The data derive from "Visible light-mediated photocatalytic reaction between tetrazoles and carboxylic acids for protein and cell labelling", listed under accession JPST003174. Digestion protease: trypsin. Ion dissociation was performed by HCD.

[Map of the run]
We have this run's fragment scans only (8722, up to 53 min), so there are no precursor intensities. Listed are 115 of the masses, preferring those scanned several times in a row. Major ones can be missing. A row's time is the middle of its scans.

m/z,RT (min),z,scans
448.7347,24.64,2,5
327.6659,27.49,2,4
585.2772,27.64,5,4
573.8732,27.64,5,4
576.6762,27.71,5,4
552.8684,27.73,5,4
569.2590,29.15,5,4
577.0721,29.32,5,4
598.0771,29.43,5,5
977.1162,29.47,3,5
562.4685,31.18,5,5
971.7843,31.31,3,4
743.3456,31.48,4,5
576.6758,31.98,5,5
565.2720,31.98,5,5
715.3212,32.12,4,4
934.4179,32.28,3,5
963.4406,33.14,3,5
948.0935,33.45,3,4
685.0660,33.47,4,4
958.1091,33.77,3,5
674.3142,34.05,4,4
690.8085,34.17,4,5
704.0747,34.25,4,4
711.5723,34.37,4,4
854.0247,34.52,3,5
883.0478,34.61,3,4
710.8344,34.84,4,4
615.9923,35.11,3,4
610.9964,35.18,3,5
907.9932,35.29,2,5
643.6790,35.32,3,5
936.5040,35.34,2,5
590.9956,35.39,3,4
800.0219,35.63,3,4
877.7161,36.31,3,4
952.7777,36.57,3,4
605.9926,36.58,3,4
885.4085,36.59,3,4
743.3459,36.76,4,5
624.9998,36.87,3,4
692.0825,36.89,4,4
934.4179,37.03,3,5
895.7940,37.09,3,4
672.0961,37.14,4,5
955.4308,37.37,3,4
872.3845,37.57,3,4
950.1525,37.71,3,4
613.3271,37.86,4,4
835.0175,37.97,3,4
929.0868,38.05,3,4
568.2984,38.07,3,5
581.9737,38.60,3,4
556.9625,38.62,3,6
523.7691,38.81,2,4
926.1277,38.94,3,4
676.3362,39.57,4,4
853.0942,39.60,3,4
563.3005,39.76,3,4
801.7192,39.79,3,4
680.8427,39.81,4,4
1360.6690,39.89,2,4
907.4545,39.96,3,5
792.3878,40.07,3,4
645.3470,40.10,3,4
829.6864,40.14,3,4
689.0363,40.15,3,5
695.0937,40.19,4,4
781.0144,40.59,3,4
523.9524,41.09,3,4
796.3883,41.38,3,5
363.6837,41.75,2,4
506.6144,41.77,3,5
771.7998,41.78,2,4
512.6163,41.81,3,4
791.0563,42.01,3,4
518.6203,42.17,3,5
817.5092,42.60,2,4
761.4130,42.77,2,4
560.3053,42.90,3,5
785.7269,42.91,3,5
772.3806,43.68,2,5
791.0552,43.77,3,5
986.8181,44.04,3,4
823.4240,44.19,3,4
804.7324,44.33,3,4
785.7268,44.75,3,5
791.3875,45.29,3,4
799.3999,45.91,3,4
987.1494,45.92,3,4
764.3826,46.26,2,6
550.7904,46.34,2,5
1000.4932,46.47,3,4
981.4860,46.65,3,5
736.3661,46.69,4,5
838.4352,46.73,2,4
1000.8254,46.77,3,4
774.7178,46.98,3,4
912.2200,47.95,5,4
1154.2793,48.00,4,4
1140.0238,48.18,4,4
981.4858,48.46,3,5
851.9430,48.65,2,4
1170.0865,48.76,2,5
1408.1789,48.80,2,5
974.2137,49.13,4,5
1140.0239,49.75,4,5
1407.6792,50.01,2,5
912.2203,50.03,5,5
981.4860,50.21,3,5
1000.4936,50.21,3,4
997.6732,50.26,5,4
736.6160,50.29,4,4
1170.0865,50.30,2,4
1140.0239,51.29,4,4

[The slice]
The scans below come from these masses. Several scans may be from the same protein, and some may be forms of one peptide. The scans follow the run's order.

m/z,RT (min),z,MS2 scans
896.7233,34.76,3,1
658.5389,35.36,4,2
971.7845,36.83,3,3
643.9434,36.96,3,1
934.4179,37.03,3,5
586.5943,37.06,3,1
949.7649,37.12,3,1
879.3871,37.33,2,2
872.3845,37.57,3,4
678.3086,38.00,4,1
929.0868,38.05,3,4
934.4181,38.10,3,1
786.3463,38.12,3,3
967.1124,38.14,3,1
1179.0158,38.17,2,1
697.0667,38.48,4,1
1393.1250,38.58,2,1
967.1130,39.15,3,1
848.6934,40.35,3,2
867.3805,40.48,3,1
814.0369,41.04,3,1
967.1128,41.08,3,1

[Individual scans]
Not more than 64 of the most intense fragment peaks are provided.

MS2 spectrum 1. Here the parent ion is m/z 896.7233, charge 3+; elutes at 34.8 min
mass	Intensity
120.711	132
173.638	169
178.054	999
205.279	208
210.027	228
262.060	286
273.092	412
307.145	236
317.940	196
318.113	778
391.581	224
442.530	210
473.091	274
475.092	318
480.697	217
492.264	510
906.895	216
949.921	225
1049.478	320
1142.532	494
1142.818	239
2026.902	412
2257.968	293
Possible identities:
* DAMIC[Carbamidomethyl]AGASGVSSC[Carbamidomethyl]M[Oxidation]GDSGGPLVC[Carbamidomethyl]K[Carbamidomethyl]K - 30%
From: Chymotrypsinogen A (P00766, Bos taurus), if the peptide is right
Peak labels: b3 at 318.113, y3 at 492.264, y18(2+) at 949.921, y21(2+) at 1049.478, y20 at 2026.902, y22 at 2257.968

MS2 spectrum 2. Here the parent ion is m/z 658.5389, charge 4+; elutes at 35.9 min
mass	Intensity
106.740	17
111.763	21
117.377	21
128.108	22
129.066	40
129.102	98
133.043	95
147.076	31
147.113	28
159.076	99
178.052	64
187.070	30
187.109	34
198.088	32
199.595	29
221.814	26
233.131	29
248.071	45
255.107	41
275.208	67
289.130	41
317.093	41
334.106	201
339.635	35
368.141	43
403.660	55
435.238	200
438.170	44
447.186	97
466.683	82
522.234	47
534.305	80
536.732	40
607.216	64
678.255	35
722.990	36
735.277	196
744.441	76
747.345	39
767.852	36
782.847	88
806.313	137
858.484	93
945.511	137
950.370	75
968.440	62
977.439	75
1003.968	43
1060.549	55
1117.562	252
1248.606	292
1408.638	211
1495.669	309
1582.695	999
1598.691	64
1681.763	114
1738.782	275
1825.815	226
Possible identities:
* DAM[Oxidation]IC[Carbamidomethyl]AGASGVSSC[Carbamidomethyl]MGDSGGPLVC[Carbamidomethyl]KK - 99%
From: Chymotrypsinogen A (P00766, Bos taurus)
Peak labels: internal AG at 129.066, y1-H2O at 129.102, immonium C(cam) at 133.043, y1 at 147.113, a2 at 159.076, b2 at 187.070, internal SC[Carbamidomethyl] at 248.071, y2 at 275.208, internal C[Carbamidomethyl]K at 289.130, b3 at 334.106, y3 at 435.238, b4 at 447.186, y4 at 534.305, b5 at 607.216, b6 at 678.255, b7 at 735.277, y6 at 744.441, y15-H2O(2+) at 782.847, b8 at 806.313, y8 at 858.484, y9 at 945.511, b10 at 950.370, y20-H2O(2+) at 968.440, y20(2+) at 977.439, y21-H2O(2+) at 1003.968, y10 at 1060.549, y11 at 1117.562, y12 at 1248.606, y13 at 1408.638, y14 at 1495.669, y15 at 1582.695, y16 at 1681.763, y17 at 1738.782, y18 at 1825.815

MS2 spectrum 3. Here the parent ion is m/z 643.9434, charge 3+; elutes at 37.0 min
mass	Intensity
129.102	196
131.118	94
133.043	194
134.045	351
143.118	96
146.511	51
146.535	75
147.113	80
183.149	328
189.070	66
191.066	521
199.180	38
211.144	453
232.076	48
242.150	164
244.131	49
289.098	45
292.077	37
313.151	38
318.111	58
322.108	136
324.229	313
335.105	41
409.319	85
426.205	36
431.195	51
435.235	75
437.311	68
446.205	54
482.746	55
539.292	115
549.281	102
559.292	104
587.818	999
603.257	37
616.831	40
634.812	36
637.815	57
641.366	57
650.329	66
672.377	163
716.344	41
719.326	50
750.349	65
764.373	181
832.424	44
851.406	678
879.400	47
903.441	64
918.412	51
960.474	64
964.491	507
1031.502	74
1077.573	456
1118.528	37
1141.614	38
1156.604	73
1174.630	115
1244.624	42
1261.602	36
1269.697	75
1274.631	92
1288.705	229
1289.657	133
Possible identities:
* IKDAMIC[Carbamidomethyl]AGASGVSSC[Carbamidomethyl]MGD - 99%
From: Chymotrypsinogen A (P00766, Bos taurus)
Peak labels: immonium C(cam) at 133.043, y1 at 134.045, y2 at 191.066, y3 at 322.108, b5 at 559.292, b13(2+) at 637.815, b6 at 672.377, b8 at 903.441, b9 at 960.474, b10 at 1031.502, b11 at 1118.528, b13 at 1274.631

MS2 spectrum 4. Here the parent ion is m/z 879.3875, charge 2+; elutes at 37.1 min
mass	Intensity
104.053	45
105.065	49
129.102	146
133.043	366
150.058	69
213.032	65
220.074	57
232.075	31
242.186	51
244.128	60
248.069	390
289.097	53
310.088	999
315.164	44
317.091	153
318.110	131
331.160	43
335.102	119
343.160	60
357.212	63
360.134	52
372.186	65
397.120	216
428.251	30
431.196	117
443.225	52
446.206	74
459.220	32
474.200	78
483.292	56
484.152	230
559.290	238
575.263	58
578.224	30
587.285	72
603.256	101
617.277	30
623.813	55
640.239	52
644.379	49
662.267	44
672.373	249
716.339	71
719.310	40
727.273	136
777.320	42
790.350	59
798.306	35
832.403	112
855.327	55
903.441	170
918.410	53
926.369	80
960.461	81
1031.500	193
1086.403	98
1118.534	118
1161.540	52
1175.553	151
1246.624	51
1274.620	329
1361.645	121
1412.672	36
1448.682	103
Against scan 3, the neutral mass is about 172.05 Da lighter. Shared peaks include scan 3's b5, b6, b8, b9, b10, b11 and b13. Shifted by that mass: scan 3's y3 to 150.058 (y1 here).
Possible identities:
* IKDAMIC[Carbamidomethyl]AGASGVSSC[Carbamidomethyl]M - 99%
From: Chymotrypsinogen A (P00766, Bos taurus)
Peak labels: immonium M at 104.053, immonium C(cam) at 133.043, y1 at 150.058, internal SC[Carbamidomethyl]-CO at 220.074, internal C[Carbamidomethyl]A at 232.075, b2 at 242.186, internal KD at 244.128, internal SC[Carbamidomethyl] at 248.069, internal C[Carbamidomethyl]AG at 289.097, y2 at 310.088, internal KDA at 315.164, internal SSC[Carbamidomethyl]-H2O at 317.091, internal DAM at 318.110, internal SGVS at 331.160, internal SSC[Carbamidomethyl] at 335.102, b3 at 357.212, internal C[Carbamidomethyl]AGA at 360.134, y3 at 397.120, b4 at 428.251, internal DAMI at 431.196, internal KDAM at 446.206, y4 at 484.152, b5 at 559.290, y6 at 640.239, a6 at 644.379, b6 at 672.373, b15-NH3(2+) at 716.339, y7 at 727.273, y8 at 798.306, b7 at 832.403, y9 at 855.327, b8 at 903.441, y10 at 926.369, b9 at 960.461, b10 at 1031.500, y11 at 1086.403, b11 at 1118.534, b12 at 1175.553, a13 at 1246.624, b13 at 1274.620, b14 at 1361.645, b15 at 1448.682

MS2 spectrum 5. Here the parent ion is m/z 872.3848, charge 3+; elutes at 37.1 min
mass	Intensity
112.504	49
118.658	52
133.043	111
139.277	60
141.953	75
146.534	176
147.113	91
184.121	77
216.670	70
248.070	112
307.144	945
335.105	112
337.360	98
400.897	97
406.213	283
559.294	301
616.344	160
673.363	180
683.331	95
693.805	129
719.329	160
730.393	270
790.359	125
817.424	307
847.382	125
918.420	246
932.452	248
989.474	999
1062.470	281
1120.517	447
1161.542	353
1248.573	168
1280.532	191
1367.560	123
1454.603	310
Possible identities:
* KDAMIC[Carbamidomethyl]AGASGVSSC[Carbamidomethyl]MGDSGGPLVC[Carbamidomethyl]K - 99%
From: Chymotrypsinogen A (P00766, Bos taurus)
Peak labels: immonium C(cam) at 133.043, y1 at 147.113, internal SC[Carbamidomethyl] at 248.070, y2 at 307.144, internal SSC[Carbamidomethyl] at 335.105, y3 at 406.213, b5 at 559.294, y5 at 616.344, b6 at 719.329, y7 at 730.393, b7 at 790.359, y8 at 817.424, b8 at 847.382, b9 at 918.420, y9 at 932.452, y10 at 989.474, b11 at 1062.470, y11 at 1120.517, b12 at 1161.542, b13 at 1248.573, y14 at 1454.603

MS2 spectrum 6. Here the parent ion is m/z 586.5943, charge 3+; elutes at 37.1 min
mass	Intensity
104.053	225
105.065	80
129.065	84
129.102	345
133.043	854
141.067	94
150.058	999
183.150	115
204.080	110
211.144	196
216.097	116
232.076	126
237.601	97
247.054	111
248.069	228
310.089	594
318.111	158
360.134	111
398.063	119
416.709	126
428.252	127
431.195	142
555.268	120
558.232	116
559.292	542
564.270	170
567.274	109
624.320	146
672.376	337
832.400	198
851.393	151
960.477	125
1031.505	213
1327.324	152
Same neutral mass as scan 4, in a different charge state and at about the same time. The peaks in common include that scan's b4, b5, b6, b7, b9, b10, y1 and y2.
Possible identities:
* IKDAMIC[Carbamidomethyl]AGASGVSSC[Carbamidomethyl]M - 99%
From: Chymotrypsinogen A (P00766, Bos taurus)
Peak labels: immonium M at 104.053, internal AG at 129.065, immonium C(cam) at 133.043, y1 at 150.058, internal C[Carbamidomethyl]A-CO at 204.080, internal GAS at 216.097, internal C[Carbamidomethyl]A at 232.076, internal SC[Carbamidomethyl] at 248.069, y2 at 310.089, internal DAM at 318.111, internal C[Carbamidomethyl]AGA at 360.134, b7(2+) at 416.709, b4 at 428.252, internal DAMI at 431.195, b5 at 559.292, b6 at 672.376, b7 at 832.400, b9 at 960.477, b10 at 1031.505

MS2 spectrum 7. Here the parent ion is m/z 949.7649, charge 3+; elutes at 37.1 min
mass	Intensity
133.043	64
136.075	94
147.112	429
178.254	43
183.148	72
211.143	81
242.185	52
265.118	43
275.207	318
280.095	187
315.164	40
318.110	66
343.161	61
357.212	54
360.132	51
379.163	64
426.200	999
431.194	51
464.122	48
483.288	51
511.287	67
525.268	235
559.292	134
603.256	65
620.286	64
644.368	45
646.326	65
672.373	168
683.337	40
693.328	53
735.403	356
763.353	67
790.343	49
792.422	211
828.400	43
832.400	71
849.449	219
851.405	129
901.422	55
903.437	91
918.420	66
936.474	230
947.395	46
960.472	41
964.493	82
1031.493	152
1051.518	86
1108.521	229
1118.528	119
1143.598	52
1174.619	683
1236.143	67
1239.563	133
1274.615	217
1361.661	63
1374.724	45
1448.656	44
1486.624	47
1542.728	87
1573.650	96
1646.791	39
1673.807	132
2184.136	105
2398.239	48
Against scan 3, the neutral mass is about 917.46 Da heavier. Shared peaks include that scan's b5, b6, b8, b10, b11 and b13. Shifted by that mass: scan 3's y2 to 1108.521 (y11 here), y3 to 1239.563 (y12 here).
Possible identities:
* IKDAMIC[Carbamidomethyl]AGASGVSSC[Carbamidomethyl]MGDSGGPLVC[Trioxidation]KK - 85%
From: Chymotrypsinogen A (P00766, Bos taurus)
Peak labels: immonium C(cam) at 133.043, y1 at 147.112, internal PL-CO at 183.148, internal PL at 211.143, b2 at 242.185, y2 at 275.207, internal C[Trioxidation]K at 280.095, internal KDA at 315.164, internal DAM at 318.110, b3 at 357.212, internal C[Carbamidomethyl]AGA at 360.132, internal VC[Trioxidation]K at 379.163, y3 at 426.200, internal DAMI at 431.194, internal C[Carbamidomethyl]MGD at 464.122, y4 at 525.268, b5 at 559.292, y12(2+) at 620.286, b6 at 672.373, y6 at 735.403, y7 at 792.422, b7 at 832.400, y8 at 849.449, b8 at 903.437, y9 at 936.474, b19-H2O(2+) at 947.395, b10 at 1031.493, y11 at 1108.521, b11 at 1118.528, y12 at 1239.563, b13 at 1274.615, b14 at 1361.661, y14 at 1486.624, y15 at 1573.650

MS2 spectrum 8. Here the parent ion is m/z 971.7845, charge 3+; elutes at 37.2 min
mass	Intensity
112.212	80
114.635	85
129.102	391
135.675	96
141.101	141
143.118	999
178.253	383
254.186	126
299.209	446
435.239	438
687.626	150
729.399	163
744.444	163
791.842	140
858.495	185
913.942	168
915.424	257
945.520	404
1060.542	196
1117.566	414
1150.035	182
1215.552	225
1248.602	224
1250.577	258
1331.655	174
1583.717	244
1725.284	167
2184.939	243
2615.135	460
Possible identities:
* IK[Carbamidomethyl]DAMIC[Carbamidomethyl]AGASGVSSC[Carbamidomethyl]MGDSGGPLVC[Carbamidomethyl]KK - 35%
From: Chymotrypsinogen A (P00766, Bos taurus), if the peptide is right
Peak labels: y1-H2O at 129.102, b2-H2O(2+) at 141.101, b2 at 299.209, y3 at 435.239, b6 at 729.399, y6 at 744.444, y15(2+) at 791.842, y8 at 858.495, y9 at 945.520, y10 at 1060.542, y11 at 1117.566, b12-NH3 at 1215.552, y12 at 1248.602, y25(2+) at 1250.577, b13 at 1331.655, y22 at 2184.939, y26 at 2615.135

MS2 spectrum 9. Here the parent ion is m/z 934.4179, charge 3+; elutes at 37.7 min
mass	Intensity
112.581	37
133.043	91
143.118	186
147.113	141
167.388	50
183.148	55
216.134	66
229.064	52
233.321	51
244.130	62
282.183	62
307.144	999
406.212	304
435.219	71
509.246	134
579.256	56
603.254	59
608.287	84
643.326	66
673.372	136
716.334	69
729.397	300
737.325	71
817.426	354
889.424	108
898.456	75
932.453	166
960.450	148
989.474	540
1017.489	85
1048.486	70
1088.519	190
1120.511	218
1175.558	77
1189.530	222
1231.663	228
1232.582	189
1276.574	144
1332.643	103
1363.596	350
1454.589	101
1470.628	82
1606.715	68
Possible identities:
* [Carbamidomethyl]-IKDAMIC[Carbamidomethyl]AGASGVSSC[Carbamidomethyl]M[Oxidation]GDSGGPLVC[Carbamidomethyl]K - 50%
* IK[Carbamidomethyl]DAMIC[Carbamidomethyl]AGASGVSSC[Carbamidomethyl]M[Oxidation]GDSGGPLVC[Carbamidomethyl]K - 20%
From: Chymotrypsinogen A (P00766, Bos taurus), if the peptide is right
Peak labels, taking the likeliest candidate: immonium C(cam) at 133.043, a1 at 143.118, y1 at 147.113, internal KD-CO at 216.134, internal KD at 244.130, b2-NH3 at 282.183, y2 at 307.144, y3 at 406.212, b9(2+) at 509.246, y6 at 673.372, b6 at 729.397, y8 at 817.426, b7 at 889.424, y9 at 932.453, y10 at 989.474, b9 at 1017.489, b10 at 1088.519, b11 at 1175.558, b12 at 1232.582

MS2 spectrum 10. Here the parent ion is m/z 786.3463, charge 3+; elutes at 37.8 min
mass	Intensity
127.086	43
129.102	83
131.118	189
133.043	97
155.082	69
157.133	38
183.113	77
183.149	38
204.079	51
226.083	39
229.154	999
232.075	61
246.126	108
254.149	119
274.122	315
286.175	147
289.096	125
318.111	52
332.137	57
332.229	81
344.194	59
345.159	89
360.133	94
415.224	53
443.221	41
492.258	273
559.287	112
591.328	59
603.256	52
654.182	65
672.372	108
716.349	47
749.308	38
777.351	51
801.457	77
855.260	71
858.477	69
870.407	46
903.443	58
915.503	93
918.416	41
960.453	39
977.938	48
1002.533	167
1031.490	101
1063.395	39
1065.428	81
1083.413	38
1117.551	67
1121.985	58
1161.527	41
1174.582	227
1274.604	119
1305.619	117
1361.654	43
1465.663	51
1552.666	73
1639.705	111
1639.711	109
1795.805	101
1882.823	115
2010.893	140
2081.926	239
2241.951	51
Relative to scan 3, the neutral mass is about 427.21 Da heavier. The peaks in common include scan 3's b5, b6, b8, b9, b10 and b13. Shifted by that mass: scan 3's y3 to 749.308 (y8 here).
Possible identities:
* IKDAMIC[Carbamidomethyl]AGASGVSSC[Carbamidomethyl]M[Oxidation]GDSGGPL - 90%
From: Chymotrypsinogen A (P00766, Bos taurus)
Peak labels: immonium C(cam) at 133.043, y2 at 229.154, y3 at 286.175, internal C[Carbamidomethyl]AG at 289.096, internal DAM at 318.111, internal IC[Carbamidomethyl]A at 345.159, internal C[Carbamidomethyl]AGA at 360.133, b8-H2O(2+) at 443.221, b5 at 559.287, b6 at 672.372, y8 at 749.308, b8 at 903.443, b9 at 960.453, b10 at 1031.490, y11 at 1083.413, b13 at 1274.604, b14 at 1361.654

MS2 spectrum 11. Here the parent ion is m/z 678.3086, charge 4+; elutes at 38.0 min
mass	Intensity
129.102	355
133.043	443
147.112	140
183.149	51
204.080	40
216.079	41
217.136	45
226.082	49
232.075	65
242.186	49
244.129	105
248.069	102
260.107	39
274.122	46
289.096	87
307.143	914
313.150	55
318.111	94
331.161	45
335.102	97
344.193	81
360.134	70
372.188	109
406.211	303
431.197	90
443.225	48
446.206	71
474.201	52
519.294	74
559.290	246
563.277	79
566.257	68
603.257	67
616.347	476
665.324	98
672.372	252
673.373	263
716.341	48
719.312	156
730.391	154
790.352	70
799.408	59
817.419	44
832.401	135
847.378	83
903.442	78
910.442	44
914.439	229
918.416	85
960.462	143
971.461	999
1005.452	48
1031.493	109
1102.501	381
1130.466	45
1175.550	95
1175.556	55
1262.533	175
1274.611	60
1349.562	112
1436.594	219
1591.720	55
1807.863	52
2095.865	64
Against scan 5, the neutral mass is about 95.07 Da heavier. The peaks in common include scan 5's y1, y2, y3, y5 and y7.
Possible identities:
* IKDAMIC[Carbamidomethyl]AGASGVSSC[Carbamidomethyl]MGDS[Dehydrated]GGPLVC[Carbamidomethyl]K - 65%
* IKDAMIC[Carbamidomethyl]AGASGVSSC[Carbamidomethyl]MGD[Dehydrated]SGGPLVC[Carbamidomethyl]K - 25%
From: Chymotrypsinogen A (P00766, Bos taurus)
Peak labels, taking the likeliest candidate: y1-H2O at 129.102, immonium C(cam) at 133.043, y1 at 147.112, internal C[Carbamidomethyl]A-CO at 204.080, internal C[Carbamidomethyl]A at 232.075, b2 at 242.186, internal KD at 244.129, internal SC[Carbamidomethyl] at 248.069, internal VC[Carbamidomethyl] at 260.107, internal IC[Carbamidomethyl] at 274.122, internal C[Carbamidomethyl]AG at 289.096, y2 at 307.143, internal DAM at 318.111, internal SGVS at 331.161, internal SSC[Carbamidomethyl] at 335.102, internal C[Carbamidomethyl]AGA at 360.134, y3 at 406.211, internal DAMI at 431.197, internal KDAM at 446.206, y4 at 519.294, b5 at 559.290, y5 at 616.347, b6 at 672.372, y6 at 673.373, y7 at 730.391, y8 at 799.408, b7 at 832.401, b8 at 903.442, y9 at 914.439, b9 at 960.462, y10 at 971.461, b10 at 1031.493, y11 at 1102.501, b12 at 1175.556, y12 at 1262.533, b13 at 1274.611, y13 at 1349.562, y14 at 1436.594

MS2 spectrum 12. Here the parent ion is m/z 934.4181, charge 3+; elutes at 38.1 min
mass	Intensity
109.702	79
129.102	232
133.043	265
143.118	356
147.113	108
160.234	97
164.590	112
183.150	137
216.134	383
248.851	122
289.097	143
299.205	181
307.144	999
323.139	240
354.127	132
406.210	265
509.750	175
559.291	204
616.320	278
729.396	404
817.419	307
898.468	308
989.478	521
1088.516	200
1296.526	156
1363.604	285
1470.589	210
Possible identities:
* IK[Carbamidomethyl]DAMIC[Carbamidomethyl]AGASGVSSC[Carbamidomethyl]M[Oxidation]GDSGGPLVC[Carbamidomethyl]K - 25%
* [Carbamidomethyl]-IKDAMIC[Carbamidomethyl]AGASGVSSC[Carbamidomethyl]M[Oxidation]GDSGGPLVC[Carbamidomethyl]K - 15%
From: Chymotrypsinogen A (P00766, Bos taurus), if the peptide is right
Peak labels, taking the likeliest candidate: y1-H2O at 129.102, immonium C(cam) at 133.043, y1 at 147.113, internal C[Carbamidomethyl]AG at 289.097, b2 at 299.205, y2 at 307.144, y3 at 406.210, b5 at 616.320, b6 at 729.396, y8 at 817.419, y10 at 989.478, b10 at 1088.516, y12 at 1296.526, y14 at 1470.589

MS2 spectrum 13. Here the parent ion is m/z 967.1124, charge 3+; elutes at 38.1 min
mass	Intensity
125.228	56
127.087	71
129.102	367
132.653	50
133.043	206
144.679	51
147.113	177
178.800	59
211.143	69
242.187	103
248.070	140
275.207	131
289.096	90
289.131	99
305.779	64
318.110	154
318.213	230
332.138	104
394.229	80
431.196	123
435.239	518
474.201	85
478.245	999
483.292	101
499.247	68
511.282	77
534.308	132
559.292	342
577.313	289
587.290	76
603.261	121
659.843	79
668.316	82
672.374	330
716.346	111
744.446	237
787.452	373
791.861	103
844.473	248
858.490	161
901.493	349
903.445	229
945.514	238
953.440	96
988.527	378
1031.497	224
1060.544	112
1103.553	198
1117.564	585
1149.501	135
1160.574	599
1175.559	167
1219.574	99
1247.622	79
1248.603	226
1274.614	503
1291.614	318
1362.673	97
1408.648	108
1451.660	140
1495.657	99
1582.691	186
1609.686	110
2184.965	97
Relative to scan 7, this peptide measures about 52.04 Da heavier. Shared peaks include that scan's b2, b5, b6, b8, b10, b13 and y1. Moved by the same mass: that scan's y3 to 478.245, y4 to 577.313, y6 to 787.452, y7 to 844.473, y8 to 901.493.
Possible identities:
* IKDAMIC[Carbamidomethyl]AGASGVSSC[Carbamidomethyl]MGDSGGPLVC[Carbamidomethyl]K[Carbamyl]K - 90%
From: Chymotrypsinogen A (P00766, Bos taurus)
Peak labels: y1-H2O at 129.102, immonium C(cam) at 133.043, y1 at 147.113, internal PL at 211.143, b2 at 242.187, internal SC[Carbamidomethyl] at 248.070, internal C[Carbamidomethyl]AG at 289.096, internal DAM at 318.110, y2 at 318.213, internal C[Carbamidomethyl]K[Carbamyl] at 332.138, y6(2+) at 394.229, internal DAMI at 431.196, y3 at 478.245, b5 at 559.292, y4 at 577.313, b6 at 672.374, y6 at 787.452, y7 at 844.473, y8 at 901.493, b8 at 903.445, y9 at 988.527, b10 at 1031.497, y10 at 1103.553, y11 at 1160.574, b12 at 1175.559, b13 at 1274.614, y12 at 1291.614

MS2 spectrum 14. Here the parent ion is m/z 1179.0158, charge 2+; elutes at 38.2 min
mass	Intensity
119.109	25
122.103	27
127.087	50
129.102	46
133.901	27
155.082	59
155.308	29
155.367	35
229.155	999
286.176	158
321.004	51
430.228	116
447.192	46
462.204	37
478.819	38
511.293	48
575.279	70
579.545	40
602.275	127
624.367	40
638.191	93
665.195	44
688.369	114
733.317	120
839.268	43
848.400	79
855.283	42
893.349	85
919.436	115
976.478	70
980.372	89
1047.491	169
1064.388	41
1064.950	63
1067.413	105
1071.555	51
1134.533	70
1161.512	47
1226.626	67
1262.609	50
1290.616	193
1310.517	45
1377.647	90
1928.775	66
Possible identities:
* IKDAM[Oxidation]IC[Carbamidomethyl]AGASGVSSC[Carbamidomethyl]MGDSGGPL - 99%
From: Chymotrypsinogen A (P00766, Bos taurus)
Peak labels: internal GP-CO at 127.087, internal GP at 155.082, y2 at 229.155, y3 at 286.176, y5 at 430.228, internal DAM[Oxidation]I at 447.192, internal KDAM[Oxidation] at 462.204, b5 at 575.279, y7 at 602.275, b6-CH4SO at 624.367, b6 at 688.369, y8 at 733.317, b7 at 848.400, y9 at 893.349, b8 at 919.436, y10 at 980.372, b10 at 1047.491, b22(2+) at 1064.950, y11 at 1067.413, b11 at 1134.533, b13-CH4SO at 1226.626, b13 at 1290.616, b14 at 1377.647

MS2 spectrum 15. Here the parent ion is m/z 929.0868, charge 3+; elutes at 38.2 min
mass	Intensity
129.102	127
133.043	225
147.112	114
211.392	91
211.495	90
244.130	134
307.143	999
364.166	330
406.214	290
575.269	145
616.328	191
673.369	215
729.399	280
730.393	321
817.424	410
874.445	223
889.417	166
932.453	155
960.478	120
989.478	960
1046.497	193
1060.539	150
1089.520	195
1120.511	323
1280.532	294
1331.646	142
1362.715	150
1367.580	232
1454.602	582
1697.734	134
Possible identities:
* [Carbamidomethyl]-IKDAMIC[Carbamidomethyl]AGASGVSSC[Carbamidomethyl]MGDSGGPLVC[Carbamidomethyl]K - 35%
* IK[Carbamidomethyl]DAMIC[Carbamidomethyl]AGASGVSSC[Carbamidomethyl]MGDSGGPLVC[Carbamidomethyl]K - 25%
* IKD[Carbamidomethyl]AMIC[Carbamidomethyl]AGASGVSSC[Carbamidomethyl]MGDSGGPLVC[Carbamidomethyl]K - 10%
From: Chymotrypsinogen A (P00766, Bos taurus), if the peptide is right
Peak labels, taking the likeliest candidate: y1-H2O at 129.102, immonium C(cam) at 133.043, y1 at 147.112, internal KD at 244.130, y2 at 307.143, y3 at 406.214, y6 at 673.369, b6 at 729.399, y7 at 730.393, y8 at 817.424, b7 at 889.417, y9 at 932.453, b8 at 960.478, y10 at 989.478, y11 at 1120.511, y12 at 1280.532, b13 at 1331.646, y13 at 1367.580, y14 at 1454.602, y17 at 1697.734

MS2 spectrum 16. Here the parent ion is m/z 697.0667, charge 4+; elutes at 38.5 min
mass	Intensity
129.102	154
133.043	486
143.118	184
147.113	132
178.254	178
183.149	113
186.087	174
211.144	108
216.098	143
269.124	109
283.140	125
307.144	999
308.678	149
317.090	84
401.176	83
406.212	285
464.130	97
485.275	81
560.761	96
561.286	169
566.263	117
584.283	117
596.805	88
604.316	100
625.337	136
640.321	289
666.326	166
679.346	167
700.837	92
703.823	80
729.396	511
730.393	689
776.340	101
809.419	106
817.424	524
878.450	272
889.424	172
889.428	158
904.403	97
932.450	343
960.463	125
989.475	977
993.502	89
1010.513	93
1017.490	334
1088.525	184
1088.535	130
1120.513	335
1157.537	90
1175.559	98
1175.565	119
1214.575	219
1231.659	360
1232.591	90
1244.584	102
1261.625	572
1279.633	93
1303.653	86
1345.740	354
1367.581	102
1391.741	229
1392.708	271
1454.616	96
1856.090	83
Possible identities:
* IK[Carbamidomethyl]DAMIC[Carbamidomethyl]AGASGVSSC[Carbamidomethyl]MGDSGGPLVC[Carbamidomethyl]K - 40%
* IKD[Carbamidomethyl]AMIC[Carbamidomethyl]AGASGVSSC[Carbamidomethyl]MGDSGGPLVC[Carbamidomethyl]K - 20%
* [Carbamidomethyl]-IKDAMIC[Carbamidomethyl]AGASGVSSC[Carbamidomethyl]MGDSGGPLVC[Carbamidomethyl]K - 10%
From: Chymotrypsinogen A (P00766, Bos taurus), if the peptide is right
Peak labels, taking the likeliest candidate: y1-H2O at 129.102, immonium C(cam) at 133.043, y1 at 147.113, internal PL-CO at 183.149, internal PL at 211.144, internal GAS at 216.098, y2 at 307.144, y5(2+) at 308.678, y3 at 406.212, internal C[Carbamidomethyl]MGD at 464.130, b4 at 485.275, y11(2+) at 560.761, b13(2+) at 666.326, b14-H2O(2+) at 700.837, b6 at 729.396, y7 at 730.393, y8 at 817.424, b7 at 889.428, y9 at 932.450, b8 at 960.463, y10 at 989.475, b9 at 1017.490, b10 at 1088.525, y11 at 1120.513, b11-H2O at 1157.537, b11 at 1175.559, b12-H2O at 1214.575, y13 at 1367.581, y14 at 1454.616

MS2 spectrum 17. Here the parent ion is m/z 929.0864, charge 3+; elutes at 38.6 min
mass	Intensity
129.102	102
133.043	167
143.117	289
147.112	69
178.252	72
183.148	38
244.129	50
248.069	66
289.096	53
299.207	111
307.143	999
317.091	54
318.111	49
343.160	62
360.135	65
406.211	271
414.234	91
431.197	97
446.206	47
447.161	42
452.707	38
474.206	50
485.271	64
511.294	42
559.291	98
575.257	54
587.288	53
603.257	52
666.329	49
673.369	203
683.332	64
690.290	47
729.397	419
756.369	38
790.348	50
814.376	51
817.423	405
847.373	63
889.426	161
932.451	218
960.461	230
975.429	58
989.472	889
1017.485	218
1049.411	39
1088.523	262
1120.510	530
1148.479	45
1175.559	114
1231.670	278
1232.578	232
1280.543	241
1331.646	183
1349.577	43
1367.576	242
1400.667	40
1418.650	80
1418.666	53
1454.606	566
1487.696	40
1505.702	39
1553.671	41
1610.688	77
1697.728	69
Possible identities:
* IK[Carbamidomethyl]DAMIC[Carbamidomethyl]AGASGVSSC[Carbamidomethyl]MGDSGGPLVC[Carbamidomethyl]K - 40%
* [Carbamidomethyl]-IKDAMIC[Carbamidomethyl]AGASGVSSC[Carbamidomethyl]MGDSGGPLVC[Carbamidomethyl]K - 30%
From: Chymotrypsinogen A (P00766, Bos taurus), if the peptide is right
Peak labels, taking the likeliest candidate: y1-H2O at 129.102, immonium C(cam) at 133.043, y1 at 147.112, internal SGV at 244.129, internal SC[Carbamidomethyl] at 248.069, internal C[Carbamidomethyl]AG at 289.096, b2 at 299.207, y2 at 307.143, internal DAM at 318.111, internal C[Carbamidomethyl]AGA at 360.135, y3 at 406.211, b3 at 414.234, internal DAMI at 431.197, b4 at 485.271, b13(2+) at 666.329, y6 at 673.369, b6 at 729.397, y8 at 817.423, b7 at 889.426, y9 at 932.451, b8 at 960.461, y10 at 989.472, b9 at 1017.485, b10 at 1088.523, y11 at 1120.510, b11 at 1175.559, b12 at 1232.578, y12 at 1280.543, b13 at 1331.646, y13 at 1367.576, b14-H2O at 1400.667, b14 at 1418.666, y14 at 1454.606, b15-H2O at 1487.696, b15 at 1505.702, y15 at 1553.671, y16 at 1610.688, y17 at 1697.728

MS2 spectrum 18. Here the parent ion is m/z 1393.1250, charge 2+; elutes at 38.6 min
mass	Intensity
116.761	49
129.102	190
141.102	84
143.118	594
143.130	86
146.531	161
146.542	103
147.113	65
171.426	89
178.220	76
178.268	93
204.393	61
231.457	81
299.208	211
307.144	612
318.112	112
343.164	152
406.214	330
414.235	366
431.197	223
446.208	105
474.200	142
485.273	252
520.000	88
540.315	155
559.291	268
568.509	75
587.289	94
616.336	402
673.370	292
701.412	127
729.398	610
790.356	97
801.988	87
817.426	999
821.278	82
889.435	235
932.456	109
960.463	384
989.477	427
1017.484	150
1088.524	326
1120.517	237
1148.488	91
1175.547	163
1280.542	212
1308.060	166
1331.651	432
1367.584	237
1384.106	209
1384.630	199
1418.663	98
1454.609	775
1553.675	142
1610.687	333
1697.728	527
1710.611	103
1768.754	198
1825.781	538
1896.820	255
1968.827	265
Relative to scan 5, the neutral mass is about 170.10 Da heavier. The peaks in common include scan 5's y1, y2, y3, y8, y9, y10, y11 and y14. Moved by the same mass: that scan's b5 to 729.398 (b6 here), b6 to 889.435 (b7 here), b7 to 960.463 (b8 here), b8 to 1017.484 (b9 here), b9 to 1088.524 (b10 here).
Possible identities:
* [Carbamidomethyl]-IKDAMIC[Carbamidomethyl]AGASGVSSC[Carbamidomethyl]MGDSGGPLVC[Carbamidomethyl]K - 90%
From: Chymotrypsinogen A (P00766, Bos taurus)
Peak labels: y1-H2O at 129.102, a1 at 143.118, y1 at 147.113, b2 at 299.208, y2 at 307.144, internal DAM at 318.112, y3 at 406.214, b3 at 414.235, internal DAMI at 431.197, internal KDAM at 446.208, b4 at 485.273, y6 at 673.370, b6 at 729.398, y8 at 817.426, b7 at 889.435, y9 at 932.456, b8 at 960.463, y10 at 989.477, b9 at 1017.484, b10 at 1088.524, y11 at 1120.517, b11 at 1175.547, y12 at 1280.542, y26(2+) at 1308.060, b13 at 1331.651, y13 at 1367.584, precursor-H2O(2+) at 1384.106, precursor-NH3(2+) at 1384.630, b14 at 1418.663, y14 at 1454.609, y15 at 1553.675, y16 at 1610.687, y17 at 1697.728, y18 at 1768.754, y19 at 1825.781, y20 at 1896.820, b19 at 1968.827

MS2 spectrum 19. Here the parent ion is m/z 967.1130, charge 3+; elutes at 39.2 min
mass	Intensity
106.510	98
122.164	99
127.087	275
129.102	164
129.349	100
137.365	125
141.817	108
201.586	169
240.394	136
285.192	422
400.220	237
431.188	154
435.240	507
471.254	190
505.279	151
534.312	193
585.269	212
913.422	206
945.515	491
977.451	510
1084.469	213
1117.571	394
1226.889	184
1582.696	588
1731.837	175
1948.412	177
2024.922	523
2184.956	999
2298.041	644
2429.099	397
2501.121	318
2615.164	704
Possible identities:
* IK[Carbamyl]DAMIC[Carbamidomethyl]AGASGVSSC[Carbamidomethyl]MGDSGGPLVC[Carbamidomethyl]KK - 40%
From: Chymotrypsinogen A (P00766, Bos taurus), if the peptide is right
Peak labels: y1-H2O at 129.102, b2 at 285.192, b3 at 400.220, y3 at 435.240, b4 at 471.254, y4 at 534.312, b5-NH3 at 585.269, y18(2+) at 913.422, y9 at 945.515, y20(2+) at 977.451, y22-NH3(2+) at 1084.469, y11 at 1117.571, y15 at 1582.696, y21 at 2024.922, y22 at 2184.956, y23 at 2298.041, y24 at 2429.099, y26 at 2615.164

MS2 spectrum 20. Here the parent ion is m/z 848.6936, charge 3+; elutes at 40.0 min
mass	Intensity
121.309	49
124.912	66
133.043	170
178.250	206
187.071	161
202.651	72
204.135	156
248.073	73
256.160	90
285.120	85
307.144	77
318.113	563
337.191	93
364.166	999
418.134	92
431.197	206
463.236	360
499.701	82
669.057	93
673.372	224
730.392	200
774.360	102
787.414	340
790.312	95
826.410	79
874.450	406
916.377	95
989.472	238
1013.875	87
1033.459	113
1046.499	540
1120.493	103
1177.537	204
Possible identities: not identified

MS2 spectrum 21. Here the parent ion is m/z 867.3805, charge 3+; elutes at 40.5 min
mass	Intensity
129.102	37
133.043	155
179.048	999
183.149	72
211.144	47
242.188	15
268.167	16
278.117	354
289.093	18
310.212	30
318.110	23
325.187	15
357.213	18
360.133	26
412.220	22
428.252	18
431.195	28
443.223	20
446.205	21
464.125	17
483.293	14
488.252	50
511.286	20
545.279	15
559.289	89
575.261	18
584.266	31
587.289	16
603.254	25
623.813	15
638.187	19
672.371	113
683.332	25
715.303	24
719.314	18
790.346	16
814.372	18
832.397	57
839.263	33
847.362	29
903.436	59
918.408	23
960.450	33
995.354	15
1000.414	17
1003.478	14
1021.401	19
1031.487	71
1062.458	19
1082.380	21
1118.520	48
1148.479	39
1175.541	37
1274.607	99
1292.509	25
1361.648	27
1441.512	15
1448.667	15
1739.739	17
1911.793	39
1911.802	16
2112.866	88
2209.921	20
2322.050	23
Against scan 3, this peptide measures about 670.31 Da heavier. Recurring here: that scan's b5, b6, b8, b10, b11 and b13.
Possible identities:
* IKDAMIC[Carbamidomethyl]AGASGVSSC[Carbamidomethyl]MGDSGGPLVC[Carbamidomethyl] - 99%
From: Chymotrypsinogen A (P00766, Bos taurus)
Peak labels: immonium C(cam) at 133.043, y1 at 179.048, internal PL-CO at 183.149, internal PL at 211.144, b2 at 242.188, y2 at 278.117, internal C[Carbamidomethyl]AG at 289.093, internal PLV at 310.212, internal DAM at 318.110, internal GGPL at 325.187, b3 at 357.213, internal C[Carbamidomethyl]AGA at 360.133, b4 at 428.252, internal DAMI at 431.195, b8-H2O(2+) at 443.223, internal KDAM at 446.205, internal C[Carbamidomethyl]MGD at 464.125, y4 at 488.252, y5 at 545.279, b5 at 559.289, b6 at 672.371, b7 at 832.397, b8 at 903.436, b9 at 960.450, b10 at 1031.487, b11 at 1118.520, b12 at 1175.541, b13 at 1274.607, b14 at 1361.648, b15 at 1448.667, b17 at 1739.739, b19 at 1911.802, b22 at 2112.866, b23 at 2209.921

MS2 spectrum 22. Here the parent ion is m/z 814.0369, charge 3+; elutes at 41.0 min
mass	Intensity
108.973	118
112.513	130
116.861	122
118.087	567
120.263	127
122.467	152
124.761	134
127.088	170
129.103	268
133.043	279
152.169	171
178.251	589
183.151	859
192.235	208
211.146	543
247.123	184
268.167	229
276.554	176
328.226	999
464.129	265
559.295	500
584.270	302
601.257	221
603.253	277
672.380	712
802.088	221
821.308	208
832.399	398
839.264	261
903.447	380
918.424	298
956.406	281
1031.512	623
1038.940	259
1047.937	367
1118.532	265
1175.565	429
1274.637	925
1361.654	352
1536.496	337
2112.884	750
Relative to scan 21, the neutral mass is about 160.03 Da lighter. Recurring here: scan 21's b5, b6, b7, b8, b11, b12, b14 and b22. Moved by the same mass: that scan's y2 to 118.087 (y1 here), y4 to 328.226 (y3 here).
Possible identities:
* IKDAMIC[Carbamidomethyl]AGASGVSSC[Carbamidomethyl]MGDSGGPLV - 98%
From: Chymotrypsinogen A (P00766, Bos taurus)
Peak labels: y1 at 118.087, immonium C(cam) at 133.043, internal PL-CO at 183.151, internal PL at 211.146, internal GPL at 268.167, y3 at 328.226, internal C[Carbamidomethyl]MGD at 464.129, b5 at 559.295, b6 at 672.380, b7 at 832.399, b8 at 903.447, b19(2+) at 956.406, b10 at 1031.512, b22-H2O(2+) at 1047.937, b11 at 1118.532, b12 at 1175.565, b13 at 1274.637, b14 at 1361.654, b22 at 2112.884

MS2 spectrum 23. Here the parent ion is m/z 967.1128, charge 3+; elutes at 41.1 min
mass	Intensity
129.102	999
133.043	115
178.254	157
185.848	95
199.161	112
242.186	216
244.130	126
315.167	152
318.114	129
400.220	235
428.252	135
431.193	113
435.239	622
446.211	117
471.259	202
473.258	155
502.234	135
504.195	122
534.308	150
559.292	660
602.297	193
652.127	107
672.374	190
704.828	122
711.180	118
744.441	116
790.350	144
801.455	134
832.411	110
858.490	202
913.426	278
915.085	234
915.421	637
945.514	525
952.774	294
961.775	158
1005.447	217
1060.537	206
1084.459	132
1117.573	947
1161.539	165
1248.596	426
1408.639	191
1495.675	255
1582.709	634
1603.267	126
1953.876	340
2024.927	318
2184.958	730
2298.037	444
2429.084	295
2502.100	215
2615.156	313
Possible identities:
* IK[Carbamyl]DAMIC[Carbamidomethyl]AGASGVSSC[Carbamidomethyl]MGDSGGPLVC[Carbamidomethyl]KK - 40%
* [Carbamyl]-IKDAMIC[Carbamidomethyl]AGASGVSSC[Carbamidomethyl]MGDSGGPLVC[Carbamidomethyl]KK - 20%
From: Chymotrypsinogen A (P00766, Bos taurus), if the peptide is right
Peak labels, taking the likeliest candidate: y1-H2O at 129.102, immonium C(cam) at 133.043, internal SGV at 244.130, internal ASGV at 315.167, internal DAM at 318.114, b3 at 400.220, internal DAMI at 431.193, y3 at 435.239, b4 at 471.259, y9(2+) at 473.258, b9(2+) at 502.234, y4 at 534.308, y11(2+) at 559.292, b5 at 602.297, y13(2+) at 704.828, y6 at 744.441, y7 at 801.455, y8 at 858.490, y18(2+) at 913.426, y9 at 945.514, y10 at 1060.537, y22-NH3(2+) at 1084.459, y11 at 1117.573, b11 at 1161.539, y12 at 1248.596, y13 at 1408.639, y14 at 1495.675, y15 at 1582.709, y20 at 1953.876, y21 at 2024.927, y22 at 2184.958, y23 at 2298.037, y24 at 2429.084, y26 at 2615.156

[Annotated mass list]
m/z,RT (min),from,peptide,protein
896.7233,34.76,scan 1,DAMIC[Carbamidomethyl]AGASGVSSC[Carbamidomethyl]M[Oxidation]GDSGGPLVC[Carbamidomethyl]K[Carbamidomethyl]K (only a guess),"Chymotrypsinogen A (P00766), if the peptide is right"
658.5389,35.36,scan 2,DAM[Oxidation]IC[Carbamidomethyl]AGASGVSSC[Carbamidomethyl]MGDSGGPLVC[Carbamidomethyl]KK,Chymotrypsinogen A (P00766)
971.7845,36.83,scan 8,IK[Carbamidomethyl]DAMIC[Carbamidomethyl]AGASGVSSC[Carbamidomethyl]MGDSGGPLVC[Carbamidomethyl]KK (only a guess),"Chymotrypsinogen A (P00766), if the peptide is right"
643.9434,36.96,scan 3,IKDAMIC[Carbamidomethyl]AGASGVSSC[Carbamidomethyl]MGD,Chymotrypsinogen A (P00766)
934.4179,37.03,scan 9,[Carbamidomethyl]-IKDAMIC[Carbamidomethyl]AGASGVSSC[Carbamidomethyl]M[Oxidation]GDSGGPLVC[Carbamidomethyl]K (only a guess),"Chymotrypsinogen A (P00766), if the peptide is right"
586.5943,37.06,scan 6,IKDAMIC[Carbamidomethyl]AGASGVSSC[Carbamidomethyl]M,Chymotrypsinogen A (P00766)
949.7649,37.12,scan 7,IKDAMIC[Carbamidomethyl]AGASGVSSC[Carbamidomethyl]MGDSGGPLVC[Trioxidation]KK,Chymotrypsinogen A (P00766)
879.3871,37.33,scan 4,IKDAMIC[Carbamidomethyl]AGASGVSSC[Carbamidomethyl]M,Chymotrypsinogen A (P00766)
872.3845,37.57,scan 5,KDAMIC[Carbamidomethyl]AGASGVSSC[Carbamidomethyl]MGDSGGPLVC[Carbamidomethyl]K,Chymotrypsinogen A (P00766)
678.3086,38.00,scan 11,IKDAMIC[Carbamidomethyl]AGASGVSSC[Carbamidomethyl]MGDS[Dehydrated]GGPLVC[Carbamidomethyl]K (site uncertain),Chymotrypsinogen A (P00766)
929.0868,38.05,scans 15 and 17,IK[Carbamidomethyl]DAMIC[Carbamidomethyl]AGASGVSSC[Carbamidomethyl]MGDSGGPLVC[Carbamidomethyl]K (only a guess),"Chymotrypsinogen A (P00766), if the peptide is right"
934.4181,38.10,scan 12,IK[Carbamidomethyl]DAMIC[Carbamidomethyl]AGASGVSSC[Carbamidomethyl]M[Oxidation]GDSGGPLVC[Carbamidomethyl]K (only a guess),"Chymotrypsinogen A (P00766), if the peptide is right"
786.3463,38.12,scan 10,IKDAMIC[Carbamidomethyl]AGASGVSSC[Carbamidomethyl]M[Oxidation]GDSGGPL,Chymotrypsinogen A (P00766)
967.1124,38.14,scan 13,IKDAMIC[Carbamidomethyl]AGASGVSSC[Carbamidomethyl]MGDSGGPLVC[Carbamidomethyl]K[Carbamyl]K,Chymotrypsinogen A (P00766)
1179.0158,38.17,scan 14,IKDAM[Oxidation]IC[Carbamidomethyl]AGASGVSSC[Carbamidomethyl]MGDSGGPL,Chymotrypsinogen A (P00766)
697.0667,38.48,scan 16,IK[Carbamidomethyl]DAMIC[Carbamidomethyl]AGASGVSSC[Carbamidomethyl]MGDSGGPLVC[Carbamidomethyl]K (only a guess),"Chymotrypsinogen A (P00766), if the peptide is right"
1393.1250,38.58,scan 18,[Carbamidomethyl]-IKDAMIC[Carbamidomethyl]AGASGVSSC[Carbamidomethyl]MGDSGGPLVC[Carbamidomethyl]K,Chymotrypsinogen A (P00766)
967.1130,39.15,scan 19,IK[Carbamyl]DAMIC[Carbamidomethyl]AGASGVSSC[Carbamidomethyl]MGDSGGPLVC[Carbamidomethyl]KK (only a guess),"Chymotrypsinogen A (P00766), if the peptide is right"
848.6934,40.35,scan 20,unknown,-
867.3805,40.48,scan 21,IKDAMIC[Carbamidomethyl]AGASGVSSC[Carbamidomethyl]MGDSGGPLVC[Carbamidomethyl],Chymotrypsinogen A (P00766)
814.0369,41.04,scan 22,IKDAMIC[Carbamidomethyl]AGASGVSSC[Carbamidomethyl]MGDSGGPLV,Chymotrypsinogen A (P00766)
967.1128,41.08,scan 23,IK[Carbamyl]DAMIC[Carbamidomethyl]AGASGVSSC[Carbamidomethyl]MGDSGGPLVC[Carbamidomethyl]KK (only a guess),"Chymotrypsinogen A (P00766), if the peptide is right"

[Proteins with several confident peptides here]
- Scans 2, 3, 4, 5, 6, 7, 10, 11, 13, 14, 18, 21 and 22: 9 peptides of Chymotrypsinogen A (P00766, Bos taurus). These scans cover residues 176-203 of its 245 residues. Scans 1, 8, 9, 12, 15, 16, 17, 19 and 23 may belong here too.